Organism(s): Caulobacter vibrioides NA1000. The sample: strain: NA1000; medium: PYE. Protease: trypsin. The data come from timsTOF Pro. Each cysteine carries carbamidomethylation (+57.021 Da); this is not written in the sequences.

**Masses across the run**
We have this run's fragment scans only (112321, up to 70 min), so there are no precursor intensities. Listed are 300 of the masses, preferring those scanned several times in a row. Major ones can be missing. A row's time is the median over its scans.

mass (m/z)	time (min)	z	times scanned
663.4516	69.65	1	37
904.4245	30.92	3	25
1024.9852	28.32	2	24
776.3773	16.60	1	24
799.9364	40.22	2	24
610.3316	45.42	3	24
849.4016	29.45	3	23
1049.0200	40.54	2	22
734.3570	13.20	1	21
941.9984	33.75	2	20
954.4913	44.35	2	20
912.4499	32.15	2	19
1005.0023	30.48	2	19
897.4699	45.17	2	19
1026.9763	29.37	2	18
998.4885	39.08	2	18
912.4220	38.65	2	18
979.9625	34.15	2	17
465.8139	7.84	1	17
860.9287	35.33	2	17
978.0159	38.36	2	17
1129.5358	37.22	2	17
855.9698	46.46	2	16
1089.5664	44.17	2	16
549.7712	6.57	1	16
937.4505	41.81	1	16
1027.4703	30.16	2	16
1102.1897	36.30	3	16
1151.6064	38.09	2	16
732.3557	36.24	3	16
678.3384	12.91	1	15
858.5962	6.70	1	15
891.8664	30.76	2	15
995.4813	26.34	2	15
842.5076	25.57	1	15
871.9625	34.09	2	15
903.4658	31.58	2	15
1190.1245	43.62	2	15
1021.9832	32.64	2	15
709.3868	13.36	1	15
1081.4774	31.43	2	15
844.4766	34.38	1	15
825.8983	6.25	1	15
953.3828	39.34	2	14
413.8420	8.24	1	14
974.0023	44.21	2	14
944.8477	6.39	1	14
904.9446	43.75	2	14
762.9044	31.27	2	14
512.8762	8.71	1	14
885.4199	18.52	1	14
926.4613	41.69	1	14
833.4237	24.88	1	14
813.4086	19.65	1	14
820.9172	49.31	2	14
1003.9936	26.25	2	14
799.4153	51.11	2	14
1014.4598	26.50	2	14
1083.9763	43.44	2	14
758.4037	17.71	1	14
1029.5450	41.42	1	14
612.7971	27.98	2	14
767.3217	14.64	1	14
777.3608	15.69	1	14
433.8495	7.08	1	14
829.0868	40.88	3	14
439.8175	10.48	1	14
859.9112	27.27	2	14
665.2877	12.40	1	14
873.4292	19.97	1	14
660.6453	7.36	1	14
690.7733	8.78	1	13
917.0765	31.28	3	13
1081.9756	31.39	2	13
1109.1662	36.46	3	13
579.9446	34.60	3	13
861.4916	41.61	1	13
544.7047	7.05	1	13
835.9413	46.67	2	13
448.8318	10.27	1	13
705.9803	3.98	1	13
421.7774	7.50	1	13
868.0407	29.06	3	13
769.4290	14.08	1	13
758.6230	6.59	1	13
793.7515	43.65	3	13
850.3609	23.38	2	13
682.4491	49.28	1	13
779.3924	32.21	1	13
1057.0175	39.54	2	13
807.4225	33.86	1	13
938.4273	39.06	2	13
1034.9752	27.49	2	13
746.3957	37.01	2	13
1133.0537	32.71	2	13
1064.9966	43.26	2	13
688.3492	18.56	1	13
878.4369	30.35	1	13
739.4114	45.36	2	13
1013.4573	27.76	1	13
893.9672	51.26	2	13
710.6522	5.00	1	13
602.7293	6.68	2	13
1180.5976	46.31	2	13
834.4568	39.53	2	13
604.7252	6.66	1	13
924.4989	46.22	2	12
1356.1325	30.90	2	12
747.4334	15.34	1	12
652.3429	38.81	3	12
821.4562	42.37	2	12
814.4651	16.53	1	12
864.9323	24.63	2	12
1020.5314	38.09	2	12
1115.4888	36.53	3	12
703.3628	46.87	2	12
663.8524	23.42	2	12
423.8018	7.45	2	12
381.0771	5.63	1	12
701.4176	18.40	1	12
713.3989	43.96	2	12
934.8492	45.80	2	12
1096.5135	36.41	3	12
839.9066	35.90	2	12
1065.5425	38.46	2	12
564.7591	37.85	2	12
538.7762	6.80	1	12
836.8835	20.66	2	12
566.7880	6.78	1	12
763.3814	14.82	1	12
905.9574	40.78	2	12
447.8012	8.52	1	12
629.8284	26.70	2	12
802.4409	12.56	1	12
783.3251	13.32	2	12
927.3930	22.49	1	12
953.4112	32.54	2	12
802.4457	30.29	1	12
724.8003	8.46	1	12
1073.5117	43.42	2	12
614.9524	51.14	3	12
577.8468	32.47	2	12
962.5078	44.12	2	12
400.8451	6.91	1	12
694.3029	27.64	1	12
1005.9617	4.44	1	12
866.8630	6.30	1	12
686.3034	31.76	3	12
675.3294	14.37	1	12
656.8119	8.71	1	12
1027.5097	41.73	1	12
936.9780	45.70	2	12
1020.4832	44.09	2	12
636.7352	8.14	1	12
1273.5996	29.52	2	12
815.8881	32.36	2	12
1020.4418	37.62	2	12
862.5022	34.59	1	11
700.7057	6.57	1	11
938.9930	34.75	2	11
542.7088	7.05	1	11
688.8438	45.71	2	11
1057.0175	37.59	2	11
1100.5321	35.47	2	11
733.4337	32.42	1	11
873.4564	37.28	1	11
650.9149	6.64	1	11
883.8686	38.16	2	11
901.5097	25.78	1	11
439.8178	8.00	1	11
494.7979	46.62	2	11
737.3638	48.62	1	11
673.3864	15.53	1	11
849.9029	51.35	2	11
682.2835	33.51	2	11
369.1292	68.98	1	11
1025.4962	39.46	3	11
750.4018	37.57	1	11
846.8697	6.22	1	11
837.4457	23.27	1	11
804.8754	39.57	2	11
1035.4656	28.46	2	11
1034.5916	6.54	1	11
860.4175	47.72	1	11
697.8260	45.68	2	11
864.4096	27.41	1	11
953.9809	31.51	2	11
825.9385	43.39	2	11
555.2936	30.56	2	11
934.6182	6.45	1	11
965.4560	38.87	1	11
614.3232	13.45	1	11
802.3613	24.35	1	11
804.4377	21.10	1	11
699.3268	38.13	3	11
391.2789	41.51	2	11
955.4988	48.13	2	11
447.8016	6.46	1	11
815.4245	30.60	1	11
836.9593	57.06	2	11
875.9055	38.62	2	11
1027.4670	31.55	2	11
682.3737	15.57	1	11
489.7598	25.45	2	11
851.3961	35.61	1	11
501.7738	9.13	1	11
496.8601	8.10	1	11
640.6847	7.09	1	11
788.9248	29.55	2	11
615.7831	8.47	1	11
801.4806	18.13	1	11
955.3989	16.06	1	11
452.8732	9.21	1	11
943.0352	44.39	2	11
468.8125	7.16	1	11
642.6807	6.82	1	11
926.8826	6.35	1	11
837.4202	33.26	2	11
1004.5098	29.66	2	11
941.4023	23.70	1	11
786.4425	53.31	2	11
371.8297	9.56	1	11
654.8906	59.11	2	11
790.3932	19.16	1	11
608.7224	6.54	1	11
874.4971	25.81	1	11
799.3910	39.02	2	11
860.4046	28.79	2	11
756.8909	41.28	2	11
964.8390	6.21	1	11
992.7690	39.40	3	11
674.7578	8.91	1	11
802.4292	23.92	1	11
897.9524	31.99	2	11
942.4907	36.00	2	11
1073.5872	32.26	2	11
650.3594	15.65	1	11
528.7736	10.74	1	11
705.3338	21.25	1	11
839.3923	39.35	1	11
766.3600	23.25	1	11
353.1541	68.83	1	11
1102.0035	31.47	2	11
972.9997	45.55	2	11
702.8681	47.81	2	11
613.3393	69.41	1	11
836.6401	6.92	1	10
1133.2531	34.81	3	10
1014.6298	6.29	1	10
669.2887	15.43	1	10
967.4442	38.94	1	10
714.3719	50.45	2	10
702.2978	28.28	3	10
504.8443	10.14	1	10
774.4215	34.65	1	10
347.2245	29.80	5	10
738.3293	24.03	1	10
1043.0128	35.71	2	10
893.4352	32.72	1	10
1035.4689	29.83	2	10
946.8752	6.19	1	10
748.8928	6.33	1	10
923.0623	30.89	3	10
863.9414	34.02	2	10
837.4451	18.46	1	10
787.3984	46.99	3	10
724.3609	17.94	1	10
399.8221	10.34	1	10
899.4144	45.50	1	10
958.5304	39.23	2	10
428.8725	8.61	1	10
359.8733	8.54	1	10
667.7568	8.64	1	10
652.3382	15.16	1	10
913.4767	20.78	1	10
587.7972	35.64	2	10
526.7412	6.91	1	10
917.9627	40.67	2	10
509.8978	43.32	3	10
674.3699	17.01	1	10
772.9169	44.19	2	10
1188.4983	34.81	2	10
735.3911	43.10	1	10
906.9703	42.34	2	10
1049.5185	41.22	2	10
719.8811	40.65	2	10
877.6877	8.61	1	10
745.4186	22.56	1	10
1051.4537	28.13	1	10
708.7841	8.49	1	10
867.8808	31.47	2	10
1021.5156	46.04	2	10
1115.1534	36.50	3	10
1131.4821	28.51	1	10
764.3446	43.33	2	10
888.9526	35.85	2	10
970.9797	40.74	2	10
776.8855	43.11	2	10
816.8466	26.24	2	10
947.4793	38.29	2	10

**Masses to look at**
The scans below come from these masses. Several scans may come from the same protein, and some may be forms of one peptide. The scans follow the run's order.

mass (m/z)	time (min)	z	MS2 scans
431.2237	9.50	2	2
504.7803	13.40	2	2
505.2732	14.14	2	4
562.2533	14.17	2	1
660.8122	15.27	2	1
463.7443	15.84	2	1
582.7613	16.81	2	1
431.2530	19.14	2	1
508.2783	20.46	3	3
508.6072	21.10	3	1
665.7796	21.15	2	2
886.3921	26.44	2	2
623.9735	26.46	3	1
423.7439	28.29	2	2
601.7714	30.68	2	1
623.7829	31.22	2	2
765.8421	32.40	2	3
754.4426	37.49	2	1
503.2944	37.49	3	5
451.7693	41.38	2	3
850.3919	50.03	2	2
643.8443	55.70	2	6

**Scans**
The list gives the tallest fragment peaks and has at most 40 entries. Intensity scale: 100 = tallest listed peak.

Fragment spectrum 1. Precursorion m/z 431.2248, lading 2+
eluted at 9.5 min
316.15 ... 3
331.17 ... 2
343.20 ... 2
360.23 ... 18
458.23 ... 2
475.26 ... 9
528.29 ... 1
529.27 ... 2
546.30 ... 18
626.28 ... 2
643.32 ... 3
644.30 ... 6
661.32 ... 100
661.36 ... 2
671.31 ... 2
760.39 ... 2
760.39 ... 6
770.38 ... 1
Peak labels:
316.15,b3
331.17,y6++
343.20,y3-NH3
360.23,y3
458.23,y4-NH3
475.26,y4
528.29,y5-H2O
529.27,y5-NH3
546.30,y5
643.32,y6-H2O
644.30,y6-NH3
661.32,y6
760.39,y7
Putative peptide: TVDADGKR
ID confidence: 99%

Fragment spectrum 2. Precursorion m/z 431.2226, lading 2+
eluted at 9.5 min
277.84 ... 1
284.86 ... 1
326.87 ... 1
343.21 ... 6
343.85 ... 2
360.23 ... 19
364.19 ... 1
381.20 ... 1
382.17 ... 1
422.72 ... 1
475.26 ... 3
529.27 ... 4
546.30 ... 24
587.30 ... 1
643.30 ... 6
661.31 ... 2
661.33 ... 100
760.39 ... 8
Same precursor as scan 1 and at about the same time. The peaks in common include that scan's y3, y4, y5, y6 and y7.
Peak labels:
343.21,y3-NH3
360.23,y3
422.72,p-NH3++
475.26,y4
529.27,y5-NH3
546.30,y5
661.33,y6
760.39,y7
Putative peptide: TVDADGKR
ID confidence: 99%

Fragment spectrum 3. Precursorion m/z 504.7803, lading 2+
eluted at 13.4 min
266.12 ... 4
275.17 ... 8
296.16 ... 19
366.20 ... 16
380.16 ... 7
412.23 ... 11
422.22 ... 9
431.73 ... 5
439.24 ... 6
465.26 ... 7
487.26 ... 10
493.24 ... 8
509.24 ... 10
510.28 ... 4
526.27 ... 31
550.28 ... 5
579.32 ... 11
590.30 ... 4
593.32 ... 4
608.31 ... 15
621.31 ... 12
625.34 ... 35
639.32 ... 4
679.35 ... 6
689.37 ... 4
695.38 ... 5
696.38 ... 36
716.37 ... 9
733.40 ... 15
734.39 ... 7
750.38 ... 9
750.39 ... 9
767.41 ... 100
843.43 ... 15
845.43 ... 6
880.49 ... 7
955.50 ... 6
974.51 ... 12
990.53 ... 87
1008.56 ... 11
Peak labels:
275.17,y2
296.16,b3-NH3
412.23,y3
431.73,b8++
509.24,y4-NH3
526.27,y4
579.32,b6-H2O
608.31,y5-NH3
625.34,y5
679.35,y6-NH3
696.38,y6
716.37,b7-H2O
734.39,b7
750.39,y7-NH3
767.41,y7
845.43,b8-NH3
880.49,y8
1008.56,p
Putative peptide: QLAAVNHQK
ID confidence: 99%

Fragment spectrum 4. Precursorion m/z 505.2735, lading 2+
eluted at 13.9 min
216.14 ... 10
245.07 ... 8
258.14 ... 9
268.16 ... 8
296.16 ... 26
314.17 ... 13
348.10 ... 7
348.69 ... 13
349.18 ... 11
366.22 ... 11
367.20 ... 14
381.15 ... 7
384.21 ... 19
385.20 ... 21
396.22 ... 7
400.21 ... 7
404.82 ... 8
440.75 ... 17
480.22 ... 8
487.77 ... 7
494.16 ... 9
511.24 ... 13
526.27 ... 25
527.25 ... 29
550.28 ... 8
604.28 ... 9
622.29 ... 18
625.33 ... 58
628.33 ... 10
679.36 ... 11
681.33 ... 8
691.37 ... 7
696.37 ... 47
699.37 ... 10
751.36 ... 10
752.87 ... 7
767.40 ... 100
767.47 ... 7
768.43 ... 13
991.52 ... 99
Compared with scan 3, this peptide measures about 0.99 Da heavier. Shared peaks include scan 3's y4, y5, y6 and y7.
Peak labels:
258.14,y2-NH3
296.16,b3-H2O
314.17,b3
348.69,y6++
367.20,b4-H2O
384.21,y7++
385.20,b4
440.75,y8++
526.27,y4
625.33,y5
679.36,y6-NH3
696.37,y6
767.40,y7
Putative peptide: Q[Deamidated]LAAVNHQK
ID confidence: 99%

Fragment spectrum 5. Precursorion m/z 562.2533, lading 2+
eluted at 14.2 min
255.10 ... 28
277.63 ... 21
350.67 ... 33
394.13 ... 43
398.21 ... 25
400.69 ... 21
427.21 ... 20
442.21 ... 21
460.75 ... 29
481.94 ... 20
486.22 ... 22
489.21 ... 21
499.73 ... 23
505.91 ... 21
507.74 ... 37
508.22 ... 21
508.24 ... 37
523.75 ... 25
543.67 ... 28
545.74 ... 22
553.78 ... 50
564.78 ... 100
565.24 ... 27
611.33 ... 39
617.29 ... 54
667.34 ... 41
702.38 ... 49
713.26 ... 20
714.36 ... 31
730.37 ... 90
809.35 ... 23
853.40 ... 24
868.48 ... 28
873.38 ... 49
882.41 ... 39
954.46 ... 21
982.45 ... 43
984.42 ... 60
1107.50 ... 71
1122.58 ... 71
Peak labels:
394.13,y3
398.21,b4-H2O
486.22,b5-NH3
489.21,y4-H2O
617.29,b6
702.38,a7
730.37,b7
809.35,y7
873.38,b8-NH3
Putative peptide: DKATSNICTN
ID confidence: 50%

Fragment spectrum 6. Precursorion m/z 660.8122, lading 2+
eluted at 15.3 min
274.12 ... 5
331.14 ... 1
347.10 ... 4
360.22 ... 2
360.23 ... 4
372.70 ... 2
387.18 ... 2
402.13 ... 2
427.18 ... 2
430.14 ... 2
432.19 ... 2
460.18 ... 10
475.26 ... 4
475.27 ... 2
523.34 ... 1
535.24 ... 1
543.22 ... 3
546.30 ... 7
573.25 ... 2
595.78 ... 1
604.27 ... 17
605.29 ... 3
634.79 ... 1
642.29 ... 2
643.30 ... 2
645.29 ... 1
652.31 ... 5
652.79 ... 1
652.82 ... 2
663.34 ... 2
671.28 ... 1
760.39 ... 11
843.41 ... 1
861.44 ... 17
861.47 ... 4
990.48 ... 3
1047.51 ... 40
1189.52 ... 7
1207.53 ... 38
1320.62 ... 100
Against scan 1, this peptide measures about 459.17 Da heavier. Recurring here: that scan's y3, y4, y5 and y7.
Peak labels:
274.12,b2
331.14,b3
347.10,int(CGE)
360.23,y3
387.18,int(GETV)
432.19,a4
460.18,b4
475.26,y4
543.22,b5-H2O
546.30,y5
604.27,y11++
642.29,b6-H2O
760.39,y7
861.44,y8
990.48,y9
1047.51,y10
1189.52,y11-H2O
1207.53,y11
1320.62,p
Putative peptide: LCGETVDADGKR
ID confidence: 99%

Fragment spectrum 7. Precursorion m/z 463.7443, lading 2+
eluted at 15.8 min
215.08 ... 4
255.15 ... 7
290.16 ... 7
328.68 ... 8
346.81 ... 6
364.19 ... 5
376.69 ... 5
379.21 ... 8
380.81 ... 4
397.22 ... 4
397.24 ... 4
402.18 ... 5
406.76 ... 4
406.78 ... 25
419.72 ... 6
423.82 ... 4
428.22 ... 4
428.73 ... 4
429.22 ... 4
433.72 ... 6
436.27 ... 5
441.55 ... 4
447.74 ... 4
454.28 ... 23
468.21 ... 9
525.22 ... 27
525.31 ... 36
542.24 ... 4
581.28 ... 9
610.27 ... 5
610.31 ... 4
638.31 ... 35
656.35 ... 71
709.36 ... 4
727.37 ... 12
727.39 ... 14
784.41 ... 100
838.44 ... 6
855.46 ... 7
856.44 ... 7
Peak labels:
328.68,y6++
364.19,y7++
379.21,int(AHGL)
402.18,b5
419.72,y9-NH3++
436.27,y4-H2O
454.28,y4
525.31,y5
610.27,b7
656.35,y6
727.39,y7
784.41,y8
855.46,y9
Putative peptide: AAGAMAHGLK
ID confidence: 99%

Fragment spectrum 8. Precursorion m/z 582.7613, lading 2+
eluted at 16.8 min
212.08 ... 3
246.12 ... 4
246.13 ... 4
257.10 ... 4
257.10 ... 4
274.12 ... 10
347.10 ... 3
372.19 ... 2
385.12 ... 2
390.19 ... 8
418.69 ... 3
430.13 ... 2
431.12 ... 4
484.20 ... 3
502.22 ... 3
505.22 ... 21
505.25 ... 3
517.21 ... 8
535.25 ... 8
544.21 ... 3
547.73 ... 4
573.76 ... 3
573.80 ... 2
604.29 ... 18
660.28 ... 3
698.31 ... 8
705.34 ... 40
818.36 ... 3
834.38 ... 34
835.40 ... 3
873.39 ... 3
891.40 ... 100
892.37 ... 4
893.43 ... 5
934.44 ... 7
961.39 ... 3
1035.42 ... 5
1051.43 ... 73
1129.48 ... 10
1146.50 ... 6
Relative to scan 6, the neutral mass is about 156.10 Da lighter. Recurring here: scan 6's b2. Moved by the same mass: that scan's y5 to 390.19 (y4 here), y7 to 604.29 (y6 here), y8 to 705.34 (y7 here), y9 to 834.38 (y8 here), y10 to 891.40 (y9 here).
Peak labels:
246.12,a2
274.12,b2
372.19,y4-H2O
390.19,y4
505.22,y5
517.21,y10-H2O++
573.76,p-H2O++
604.29,y6
705.34,y7
834.38,y8
873.39,y9-H2O
891.40,y9
961.39,b9
1051.43,y10
Putative peptide: LCGETVDADGK
ID confidence: 99%

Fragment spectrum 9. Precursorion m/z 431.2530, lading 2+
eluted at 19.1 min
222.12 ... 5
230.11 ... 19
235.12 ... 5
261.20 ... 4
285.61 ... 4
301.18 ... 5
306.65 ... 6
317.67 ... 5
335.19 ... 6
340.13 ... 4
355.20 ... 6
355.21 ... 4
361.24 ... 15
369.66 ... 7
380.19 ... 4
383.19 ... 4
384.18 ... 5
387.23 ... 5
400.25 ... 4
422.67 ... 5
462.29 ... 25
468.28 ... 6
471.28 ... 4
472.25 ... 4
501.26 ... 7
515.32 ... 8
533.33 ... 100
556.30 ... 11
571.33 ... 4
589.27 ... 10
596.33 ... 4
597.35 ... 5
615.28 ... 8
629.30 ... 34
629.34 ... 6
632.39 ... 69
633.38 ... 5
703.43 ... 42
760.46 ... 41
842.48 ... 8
Peak labels:
230.11,b3
361.24,y3
462.29,y4
501.26,b6
515.32,y5-H2O
533.33,y5
632.39,y6
703.43,y7
760.46,y8
Putative peptide: TGAVATTLK
ID confidence: 99%

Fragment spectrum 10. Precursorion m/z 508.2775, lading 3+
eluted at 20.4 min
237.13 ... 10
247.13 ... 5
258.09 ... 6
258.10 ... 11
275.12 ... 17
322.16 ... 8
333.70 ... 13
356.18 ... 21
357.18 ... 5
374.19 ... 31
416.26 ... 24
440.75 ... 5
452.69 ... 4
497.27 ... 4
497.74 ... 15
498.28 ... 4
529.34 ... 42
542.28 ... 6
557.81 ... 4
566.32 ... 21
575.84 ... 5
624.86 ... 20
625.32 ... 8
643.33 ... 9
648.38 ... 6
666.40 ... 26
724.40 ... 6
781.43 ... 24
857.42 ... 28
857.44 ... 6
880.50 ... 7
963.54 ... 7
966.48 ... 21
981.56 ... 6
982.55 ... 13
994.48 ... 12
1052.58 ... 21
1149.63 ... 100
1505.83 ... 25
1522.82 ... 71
Peak labels:
237.13,int(HV)
247.13,a2
275.12,b2
322.16,b6++
333.70,y5++
356.18,b3-H2O
374.19,b3
416.26,y3
440.75,y7++
497.74,b9++
529.34,y4
542.28,b5
566.32,y10-H2O++
624.86,y11++
625.32,b6-H2O
643.33,b6
666.40,y5
781.43,y6
857.42,b8
880.50,y7
963.54,y8-H2O
994.48,b9
1052.58,y9
1149.63,y10
1522.82,p
Putative peptide: HHVPATVDHIIQR
ID confidence: 99%

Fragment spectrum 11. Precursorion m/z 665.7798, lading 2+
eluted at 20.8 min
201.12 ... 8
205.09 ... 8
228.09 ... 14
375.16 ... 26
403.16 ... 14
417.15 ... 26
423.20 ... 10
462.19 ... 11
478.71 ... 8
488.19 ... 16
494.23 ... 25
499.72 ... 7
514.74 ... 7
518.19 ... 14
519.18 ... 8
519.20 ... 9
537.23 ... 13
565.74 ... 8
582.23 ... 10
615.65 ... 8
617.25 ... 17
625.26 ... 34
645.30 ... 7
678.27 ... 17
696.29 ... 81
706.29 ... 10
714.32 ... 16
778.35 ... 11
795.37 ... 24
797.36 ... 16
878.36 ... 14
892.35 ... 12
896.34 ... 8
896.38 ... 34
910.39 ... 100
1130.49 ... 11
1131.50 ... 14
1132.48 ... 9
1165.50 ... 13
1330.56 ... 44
Peak labels:
403.16,b4-H2O
417.15,y4
423.20,int(DVAH)
518.19,b5-H2O
537.23,y10++
565.74,y11++
617.25,b6-H2O
625.26,y6
678.27,y7-H2O
696.29,y7
706.29,b7
795.37,y8
896.38,b9-H2O
910.39,y9
1130.49,y11
1131.50,y11 isotope
1165.50,b12-H2O
1330.56,p
Putative peptide: EAGYDVAHAPDGE
ID confidence: 99%

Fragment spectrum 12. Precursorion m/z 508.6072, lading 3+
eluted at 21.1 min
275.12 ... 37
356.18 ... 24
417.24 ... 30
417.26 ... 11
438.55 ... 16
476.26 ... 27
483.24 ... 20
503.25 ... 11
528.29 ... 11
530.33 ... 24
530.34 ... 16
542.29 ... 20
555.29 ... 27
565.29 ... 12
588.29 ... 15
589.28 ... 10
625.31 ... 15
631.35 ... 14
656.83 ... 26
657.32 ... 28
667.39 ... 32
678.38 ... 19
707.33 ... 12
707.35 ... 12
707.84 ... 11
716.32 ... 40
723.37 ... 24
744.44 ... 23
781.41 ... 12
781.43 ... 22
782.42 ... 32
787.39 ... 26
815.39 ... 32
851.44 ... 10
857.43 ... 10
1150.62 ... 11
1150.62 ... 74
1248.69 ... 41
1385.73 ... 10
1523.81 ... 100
Against scan 10, the neutral mass is about 0.99 Da heavier. Recurring here: that scan's b2. Shifted by that mass: that scan's y3 to 417.24, y4 to 530.33, y5 to 667.39, y6 to 782.42, y10 to 1150.62.
Peak labels:
275.12,b2
356.18,b3-H2O
417.24,y3
530.33,y4
625.31,b6-H2O
667.39,y5
782.42,y6
1150.62,y10
1523.81,p
Putative peptide: HHVPATVDHIIQ[Deamidated]R
ID confidence: 98%

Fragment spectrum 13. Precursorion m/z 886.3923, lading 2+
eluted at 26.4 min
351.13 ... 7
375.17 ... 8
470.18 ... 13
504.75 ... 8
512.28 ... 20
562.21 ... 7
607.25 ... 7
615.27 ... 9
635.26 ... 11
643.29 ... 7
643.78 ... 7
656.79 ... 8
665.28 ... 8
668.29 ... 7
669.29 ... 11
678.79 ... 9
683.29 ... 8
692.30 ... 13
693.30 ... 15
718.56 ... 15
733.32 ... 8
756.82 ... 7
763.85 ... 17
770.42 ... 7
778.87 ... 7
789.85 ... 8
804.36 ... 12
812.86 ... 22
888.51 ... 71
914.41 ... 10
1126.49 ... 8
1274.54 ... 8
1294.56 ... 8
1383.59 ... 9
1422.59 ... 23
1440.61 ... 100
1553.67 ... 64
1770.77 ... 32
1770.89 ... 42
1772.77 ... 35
Peak labels:
635.26,b6
656.79,b13++
683.29,b14-H2O++
692.30,b14++
812.86,b17++
914.41,b9
1126.49,b11
1383.59,b14
1422.59,b15-H2O
1440.61,b15
1553.67,b16
Putative peptide: EAGYDVAHAPDGEAGLAE
ID confidence: 75%

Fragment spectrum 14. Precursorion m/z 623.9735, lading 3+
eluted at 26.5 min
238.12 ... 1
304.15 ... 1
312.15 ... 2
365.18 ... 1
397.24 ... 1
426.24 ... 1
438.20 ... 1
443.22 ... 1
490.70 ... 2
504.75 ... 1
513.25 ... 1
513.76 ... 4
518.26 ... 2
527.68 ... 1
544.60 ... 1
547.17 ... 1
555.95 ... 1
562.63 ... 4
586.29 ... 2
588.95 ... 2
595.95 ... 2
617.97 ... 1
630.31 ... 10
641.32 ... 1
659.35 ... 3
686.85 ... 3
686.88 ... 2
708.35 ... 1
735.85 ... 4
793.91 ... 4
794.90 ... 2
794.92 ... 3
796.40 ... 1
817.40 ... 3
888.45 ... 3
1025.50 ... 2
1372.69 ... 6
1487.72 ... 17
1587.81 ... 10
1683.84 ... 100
Peak labels:
312.15,int(PVD)
365.18,b4-H2O
504.75,y9-NH3++
513.25,y9++
518.26,y4
617.97,p-H2O+++
630.31,y11++
659.35,int(PVDLPH)
686.85,y12++
708.35,b7
735.85,y13-NH3++
793.91,y14++
817.40,y7
888.45,y8
1025.50,y9
1372.69,y12
1487.72,y13
1683.84,y15
Putative peptide: DAPVDLPHHAGELDVER
ID confidence: 99%

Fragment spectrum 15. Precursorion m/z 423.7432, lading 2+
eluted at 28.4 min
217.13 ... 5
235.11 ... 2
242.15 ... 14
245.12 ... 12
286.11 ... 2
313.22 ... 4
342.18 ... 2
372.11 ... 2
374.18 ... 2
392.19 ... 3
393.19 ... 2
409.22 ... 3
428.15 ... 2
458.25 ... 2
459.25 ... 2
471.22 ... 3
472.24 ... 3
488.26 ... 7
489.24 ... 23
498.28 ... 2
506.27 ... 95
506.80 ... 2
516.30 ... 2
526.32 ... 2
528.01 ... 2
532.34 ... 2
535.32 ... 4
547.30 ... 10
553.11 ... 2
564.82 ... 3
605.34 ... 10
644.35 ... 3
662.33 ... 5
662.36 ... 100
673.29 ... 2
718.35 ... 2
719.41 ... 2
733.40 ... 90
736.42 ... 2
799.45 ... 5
Peak labels:
235.11,int(FS)
242.15,b3
245.12,y2-NH3
392.19,y3-NH3
409.22,y3
488.26,y4-H2O
489.24,y4-NH3
506.27,y4
605.34,y5
644.35,y6-H2O
662.36,y6
733.40,y7
Putative peptide: IAGVPFSR
ID confidence: 99%

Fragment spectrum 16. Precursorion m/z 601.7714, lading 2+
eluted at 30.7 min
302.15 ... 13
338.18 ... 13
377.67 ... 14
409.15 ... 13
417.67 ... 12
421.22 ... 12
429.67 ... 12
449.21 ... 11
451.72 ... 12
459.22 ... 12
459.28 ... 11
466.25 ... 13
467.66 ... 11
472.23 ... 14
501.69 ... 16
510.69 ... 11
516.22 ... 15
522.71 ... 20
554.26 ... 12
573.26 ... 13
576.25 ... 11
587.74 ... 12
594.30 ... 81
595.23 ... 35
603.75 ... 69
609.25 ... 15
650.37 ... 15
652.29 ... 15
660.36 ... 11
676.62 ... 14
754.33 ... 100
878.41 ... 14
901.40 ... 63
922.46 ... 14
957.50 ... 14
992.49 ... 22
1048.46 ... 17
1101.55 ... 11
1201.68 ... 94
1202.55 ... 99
Peak labels:
302.15,b3
338.18,y2
377.67,y7++
421.22,a4
449.21,b4
466.25,y4
516.22,y9-NH3++
573.26,y10++
594.30,y6
609.25,b5
754.33,y7
901.40,y8
1048.46,y9
Putative peptide: GPFFCGAGAYR
ID confidence: 99%

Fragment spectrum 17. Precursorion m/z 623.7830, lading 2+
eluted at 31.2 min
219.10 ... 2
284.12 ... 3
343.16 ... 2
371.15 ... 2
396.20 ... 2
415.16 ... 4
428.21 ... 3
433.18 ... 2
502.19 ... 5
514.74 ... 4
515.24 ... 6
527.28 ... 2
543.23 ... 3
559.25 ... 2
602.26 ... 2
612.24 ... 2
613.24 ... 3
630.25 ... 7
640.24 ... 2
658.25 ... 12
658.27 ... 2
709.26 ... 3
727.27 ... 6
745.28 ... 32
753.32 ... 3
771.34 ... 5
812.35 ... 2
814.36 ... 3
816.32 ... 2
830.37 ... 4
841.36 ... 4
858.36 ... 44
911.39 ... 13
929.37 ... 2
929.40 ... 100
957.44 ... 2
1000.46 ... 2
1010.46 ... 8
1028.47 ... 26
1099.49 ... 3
Peak labels:
219.10,y2
284.12,int(PGE)
371.15,b4
415.16,int(PGEM)
502.19,b5
602.26,a7
612.24,b7-H2O
630.25,b7
727.27,b8-H2O
745.28,b8
830.37,a9
858.36,b9
911.39,b10-H2O
929.40,b10
1010.46,b11-H2O
1028.47,b11
1099.49,b12
Putative peptide: SPGEMGADIAVAE
ID confidence: 98%

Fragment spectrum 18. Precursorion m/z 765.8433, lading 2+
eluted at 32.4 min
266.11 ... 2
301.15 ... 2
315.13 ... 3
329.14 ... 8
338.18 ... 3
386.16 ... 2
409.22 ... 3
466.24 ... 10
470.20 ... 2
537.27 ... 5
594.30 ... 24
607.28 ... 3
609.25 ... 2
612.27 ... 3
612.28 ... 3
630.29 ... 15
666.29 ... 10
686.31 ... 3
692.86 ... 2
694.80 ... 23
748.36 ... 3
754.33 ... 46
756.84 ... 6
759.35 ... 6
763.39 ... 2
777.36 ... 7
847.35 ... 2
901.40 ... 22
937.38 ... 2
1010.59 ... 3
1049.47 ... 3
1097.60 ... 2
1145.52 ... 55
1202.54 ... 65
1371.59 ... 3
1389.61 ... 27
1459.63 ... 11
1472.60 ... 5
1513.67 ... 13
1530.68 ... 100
Against scan 16, this peptide measures about 328.14 Da heavier. Shared peaks include scan 16's y2, y4, y6, y7 and y8. Moved by the same mass: that scan's b3 to 630.29 (b7 here), b4 to 777.36 (b8 here), b5 to 937.38 (b9 here).
Peak labels:
301.15,a4
315.13,int(AGEG)
329.14,b4
338.18,y2
386.16,b5
409.22,y3
466.24,y4
537.27,y5
594.30,y6
609.25,int(PFFCG)
612.28,b7-H2O
630.29,b7
666.29,y12++
694.80,y13++
754.33,y7
756.84,p-H2O++
759.35,b8-H2O
777.36,b8
901.40,y8
937.38,b9
1145.52,y10
1202.54,y11
1371.59,y13-NH3
1459.63,y14
1530.68,p
Putative peptide: AAGEGPFFCGAGAYR
ID confidence: 99%

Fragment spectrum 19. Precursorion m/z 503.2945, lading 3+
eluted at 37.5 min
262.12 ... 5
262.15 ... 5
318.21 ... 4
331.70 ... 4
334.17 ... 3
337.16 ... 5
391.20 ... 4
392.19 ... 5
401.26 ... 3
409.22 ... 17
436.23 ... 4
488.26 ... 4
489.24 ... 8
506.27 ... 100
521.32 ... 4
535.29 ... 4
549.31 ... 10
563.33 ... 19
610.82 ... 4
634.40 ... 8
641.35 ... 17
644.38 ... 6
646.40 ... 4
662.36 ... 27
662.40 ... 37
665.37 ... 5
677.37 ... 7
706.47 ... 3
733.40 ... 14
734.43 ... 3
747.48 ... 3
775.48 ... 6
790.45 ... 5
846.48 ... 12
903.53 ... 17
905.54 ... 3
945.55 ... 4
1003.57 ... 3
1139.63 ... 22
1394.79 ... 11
Against scan 15, this peptide measures about 661.39 Da heavier. Recurring here: that scan's y3, y4, y6 and y7. Moved by the same mass: scan 15's b3 to 903.53 (b10 here).
Peak labels:
262.15,y2
331.70,b7++
337.16,int(AAHG)
391.20,y3-H2O
392.19,y3-NH3
409.22,y3
488.26,y4-H2O
489.24,y4-NH3
506.27,y4
563.33,b6
634.40,a7
641.35,y13++
644.38,b7-H2O
662.36,y6
662.40,b7
733.40,y7
775.48,b8
846.48,y8
903.53,b10
945.55,y9
1139.63,y11
1394.79,y14
Putative peptide: ILAAHGVIAGVPFSR
ID confidence: 99%

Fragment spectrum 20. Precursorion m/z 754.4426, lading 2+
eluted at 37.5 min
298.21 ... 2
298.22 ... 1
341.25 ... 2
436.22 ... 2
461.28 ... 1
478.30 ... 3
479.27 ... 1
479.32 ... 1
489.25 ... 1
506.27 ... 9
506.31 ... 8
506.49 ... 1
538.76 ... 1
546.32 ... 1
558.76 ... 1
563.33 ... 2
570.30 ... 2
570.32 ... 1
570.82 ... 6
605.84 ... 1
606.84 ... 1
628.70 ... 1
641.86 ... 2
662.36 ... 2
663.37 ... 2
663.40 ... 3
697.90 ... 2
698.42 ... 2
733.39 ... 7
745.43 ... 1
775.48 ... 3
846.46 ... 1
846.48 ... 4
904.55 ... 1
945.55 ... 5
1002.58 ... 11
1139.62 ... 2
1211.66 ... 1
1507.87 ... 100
Same neutral mass as scan 19, at another charge and at about the same time. Shared peaks include that scan's b6, b8, y4, y6, y7, y8, y9 and y11.
Peak labels:
298.21,b3
489.25,y4-NH3
506.27,y4
506.31,b5
563.33,b6
570.32,y11++
605.84,y12++
662.36,y6
697.90,y14++
733.39,y7
745.43,p-H2O++
775.48,b8
846.48,y8
945.55,y9
1002.58,y10
1139.62,y11
1507.87,p
Putative peptide: ILAAHGVIAGVPFSR
ID confidence: 99%

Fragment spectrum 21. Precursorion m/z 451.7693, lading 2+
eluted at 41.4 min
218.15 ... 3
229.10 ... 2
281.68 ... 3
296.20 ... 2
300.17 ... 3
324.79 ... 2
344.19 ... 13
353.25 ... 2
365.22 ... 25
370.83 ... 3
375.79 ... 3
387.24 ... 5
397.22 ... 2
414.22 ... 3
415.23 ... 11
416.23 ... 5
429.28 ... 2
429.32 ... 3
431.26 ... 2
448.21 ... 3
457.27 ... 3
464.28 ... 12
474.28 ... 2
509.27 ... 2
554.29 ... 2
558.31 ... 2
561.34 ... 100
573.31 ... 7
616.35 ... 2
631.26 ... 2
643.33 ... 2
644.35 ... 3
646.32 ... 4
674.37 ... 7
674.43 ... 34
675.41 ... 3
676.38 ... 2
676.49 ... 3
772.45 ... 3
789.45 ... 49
Peak labels:
218.15,y2
344.19,int(PVF)
365.22,y3
415.23,int(PVFA)
464.28,y4
561.34,y5
674.43,y6
789.45,y7
Putative peptide: IDIPVFAK
ID confidence: 99%

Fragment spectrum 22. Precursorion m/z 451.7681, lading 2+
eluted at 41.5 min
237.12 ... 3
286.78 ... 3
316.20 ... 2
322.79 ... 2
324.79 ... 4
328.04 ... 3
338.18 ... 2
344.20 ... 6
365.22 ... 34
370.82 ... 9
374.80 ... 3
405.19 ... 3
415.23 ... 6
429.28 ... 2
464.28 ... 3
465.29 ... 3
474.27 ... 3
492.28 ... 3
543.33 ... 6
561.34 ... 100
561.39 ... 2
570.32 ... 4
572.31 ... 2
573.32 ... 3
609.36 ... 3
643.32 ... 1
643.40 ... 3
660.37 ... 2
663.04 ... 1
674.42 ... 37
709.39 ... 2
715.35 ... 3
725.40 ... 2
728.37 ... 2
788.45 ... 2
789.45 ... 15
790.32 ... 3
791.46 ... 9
Same precursor as scan 21 and at about the same time. Recurring here: that scan's y3, y4, y5, y6 and y7.
Peak labels:
344.20,int(PVF)
365.22,y3
415.23,int(PVFA)
464.28,y4
561.34,y5
674.42,y6
789.45,y7
Putative peptide: IDIPVFAK
ID confidence: 99%

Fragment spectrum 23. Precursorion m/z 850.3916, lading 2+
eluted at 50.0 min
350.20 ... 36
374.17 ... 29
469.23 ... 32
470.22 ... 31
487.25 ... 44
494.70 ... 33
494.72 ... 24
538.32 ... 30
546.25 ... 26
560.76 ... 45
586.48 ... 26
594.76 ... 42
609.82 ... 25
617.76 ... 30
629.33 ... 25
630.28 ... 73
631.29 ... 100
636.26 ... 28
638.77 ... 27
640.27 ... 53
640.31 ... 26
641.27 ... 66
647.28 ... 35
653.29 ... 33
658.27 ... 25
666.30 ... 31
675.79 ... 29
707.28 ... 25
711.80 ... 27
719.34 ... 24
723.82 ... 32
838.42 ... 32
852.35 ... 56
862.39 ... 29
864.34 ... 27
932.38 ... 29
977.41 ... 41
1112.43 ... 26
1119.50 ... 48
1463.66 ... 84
Peak labels:
350.20,y3
374.17,b4
469.23,b5-H2O
470.22,b5-NH3
487.25,b5
647.28,b6
838.42,y8
862.39,b8
932.38,b9-NH3
1119.50,b11
1463.66,b14
Putative peptide: ATSNICTNSGLCALAF
ID confidence: 90%

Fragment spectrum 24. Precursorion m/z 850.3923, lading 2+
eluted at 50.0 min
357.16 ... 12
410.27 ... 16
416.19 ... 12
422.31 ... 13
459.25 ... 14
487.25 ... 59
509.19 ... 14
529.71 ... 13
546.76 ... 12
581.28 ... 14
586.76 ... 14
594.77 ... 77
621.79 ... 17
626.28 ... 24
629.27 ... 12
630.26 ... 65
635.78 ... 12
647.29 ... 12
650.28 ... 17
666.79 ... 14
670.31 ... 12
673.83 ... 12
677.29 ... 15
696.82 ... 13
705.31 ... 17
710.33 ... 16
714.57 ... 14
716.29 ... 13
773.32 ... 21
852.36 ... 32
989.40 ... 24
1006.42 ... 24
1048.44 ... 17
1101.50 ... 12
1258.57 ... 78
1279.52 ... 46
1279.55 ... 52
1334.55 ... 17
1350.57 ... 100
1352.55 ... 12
Peak labels:
487.25,b5
581.28,y5
629.27,b6-H2O
630.26,b6-NH3
647.29,b6
989.40,b10-NH3
1006.42,b10
1101.50,b11-H2O
1279.55,b12
1350.57,b13
Putative peptide: ATSNICTNSGLCALAF
ID confidence: 75%

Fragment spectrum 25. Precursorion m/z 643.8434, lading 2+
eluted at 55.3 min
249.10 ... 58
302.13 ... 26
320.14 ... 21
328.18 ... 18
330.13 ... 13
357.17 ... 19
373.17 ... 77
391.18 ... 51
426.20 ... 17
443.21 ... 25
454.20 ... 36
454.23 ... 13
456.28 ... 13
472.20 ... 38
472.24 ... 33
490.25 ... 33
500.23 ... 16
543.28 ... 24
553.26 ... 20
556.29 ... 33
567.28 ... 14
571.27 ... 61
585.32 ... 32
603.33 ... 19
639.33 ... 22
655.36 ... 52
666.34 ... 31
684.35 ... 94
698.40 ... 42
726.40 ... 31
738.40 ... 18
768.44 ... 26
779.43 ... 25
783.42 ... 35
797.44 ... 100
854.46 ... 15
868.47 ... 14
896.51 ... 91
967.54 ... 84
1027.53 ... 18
Peak labels:
249.10,y2
302.13,y3-H2O
320.14,y3
328.18,int(DVL)
330.13,int(DDV)
357.17,b4
373.17,y4-H2O
391.18,y4
443.21,int(LDDV)
454.20,b5-H2O
472.20,b5
472.24,y5-H2O
490.25,y5
543.28,a6
553.26,b6-H2O
571.27,b6
585.32,y6-H2O
603.33,y6
666.34,b7-H2O
684.35,b7
698.40,y7-H2O
779.43,b8-H2O
797.44,b8
896.51,b9
967.54,b10
1027.53,y10-H2O
Putative peptide: AGLDDVLLVAATE
ID confidence: 99%

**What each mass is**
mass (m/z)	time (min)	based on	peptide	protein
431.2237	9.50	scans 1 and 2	TVDADGKR	gcvPA
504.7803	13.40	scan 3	QLAAVNHQK	gcvPA
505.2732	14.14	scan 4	Q[Deamidated]LAAVNHQK	gcvPA
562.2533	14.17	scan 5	DKATSNICTN (uncertain)	gcvPA, if the peptide is right
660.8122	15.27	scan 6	LCGETVDADGKR	gcvPA
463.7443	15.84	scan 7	AAGAMAHGLK	Two-component response regulator (A0A0H3CD88)
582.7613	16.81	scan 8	LCGETVDADGK	gcvPA
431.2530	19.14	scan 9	TGAVATTLK	Two-component response regulator (A0A0H3CD88)
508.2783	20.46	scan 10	HHVPATVDHIIQR	gcvPA
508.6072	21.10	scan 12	HHVPATVDHIIQ[Deamidated]R	gcvPA
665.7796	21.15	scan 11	EAGYDVAHAPDGE	Two-component response regulator (A0A0H3CD88)
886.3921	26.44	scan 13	EAGYDVAHAPDGEAGLAE (uncertain)	Two-component response regulator (A0A0H3CD88), if the peptide is right
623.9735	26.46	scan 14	DAPVDLPHHAGELDVER	gcvPA
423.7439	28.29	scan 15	IAGVPFSR	gcvPA
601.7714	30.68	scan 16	GPFFCGAGAYR	gcvPA
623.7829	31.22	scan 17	SPGEMGADIAVAE	gcvPA
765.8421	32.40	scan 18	AAGEGPFFCGAGAYR	gcvPA
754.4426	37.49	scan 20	ILAAHGVIAGVPFSR	gcvPA
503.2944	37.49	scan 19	ILAAHGVIAGVPFSR	gcvPA
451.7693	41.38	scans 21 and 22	IDIPVFAK	gcvPA
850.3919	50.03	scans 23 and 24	ATSNICTNSGLCALAF	gcvPA
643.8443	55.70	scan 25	AGLDDVLLVAATE	gcvPA

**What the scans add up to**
- Scans 1, 2, 3, 4, 6, 8, 10, 12, 14, 15, 16, 17, 18, 19, 20, 21, 22, 23 and 25: 14 peptides of Probable glycine dehydrogenase (decarboxylating) subunit 1 (gcvPA, B8H4V4). These scans cover residues 37-53, 64-91, 248-260, 292-303, 321-336, 350-358, 397-411, 416-428 and 433-440 of its 448 residues. Scans 5 and 24 may belong here too.
- Scans 7, 9 and 11: 3 peptides of Two-component response regulator (CCNA_02845, A0A0H3CD88). These scans cover residues 12-34 and 121-129 of its 223 residues. Scan 13 may belong here too.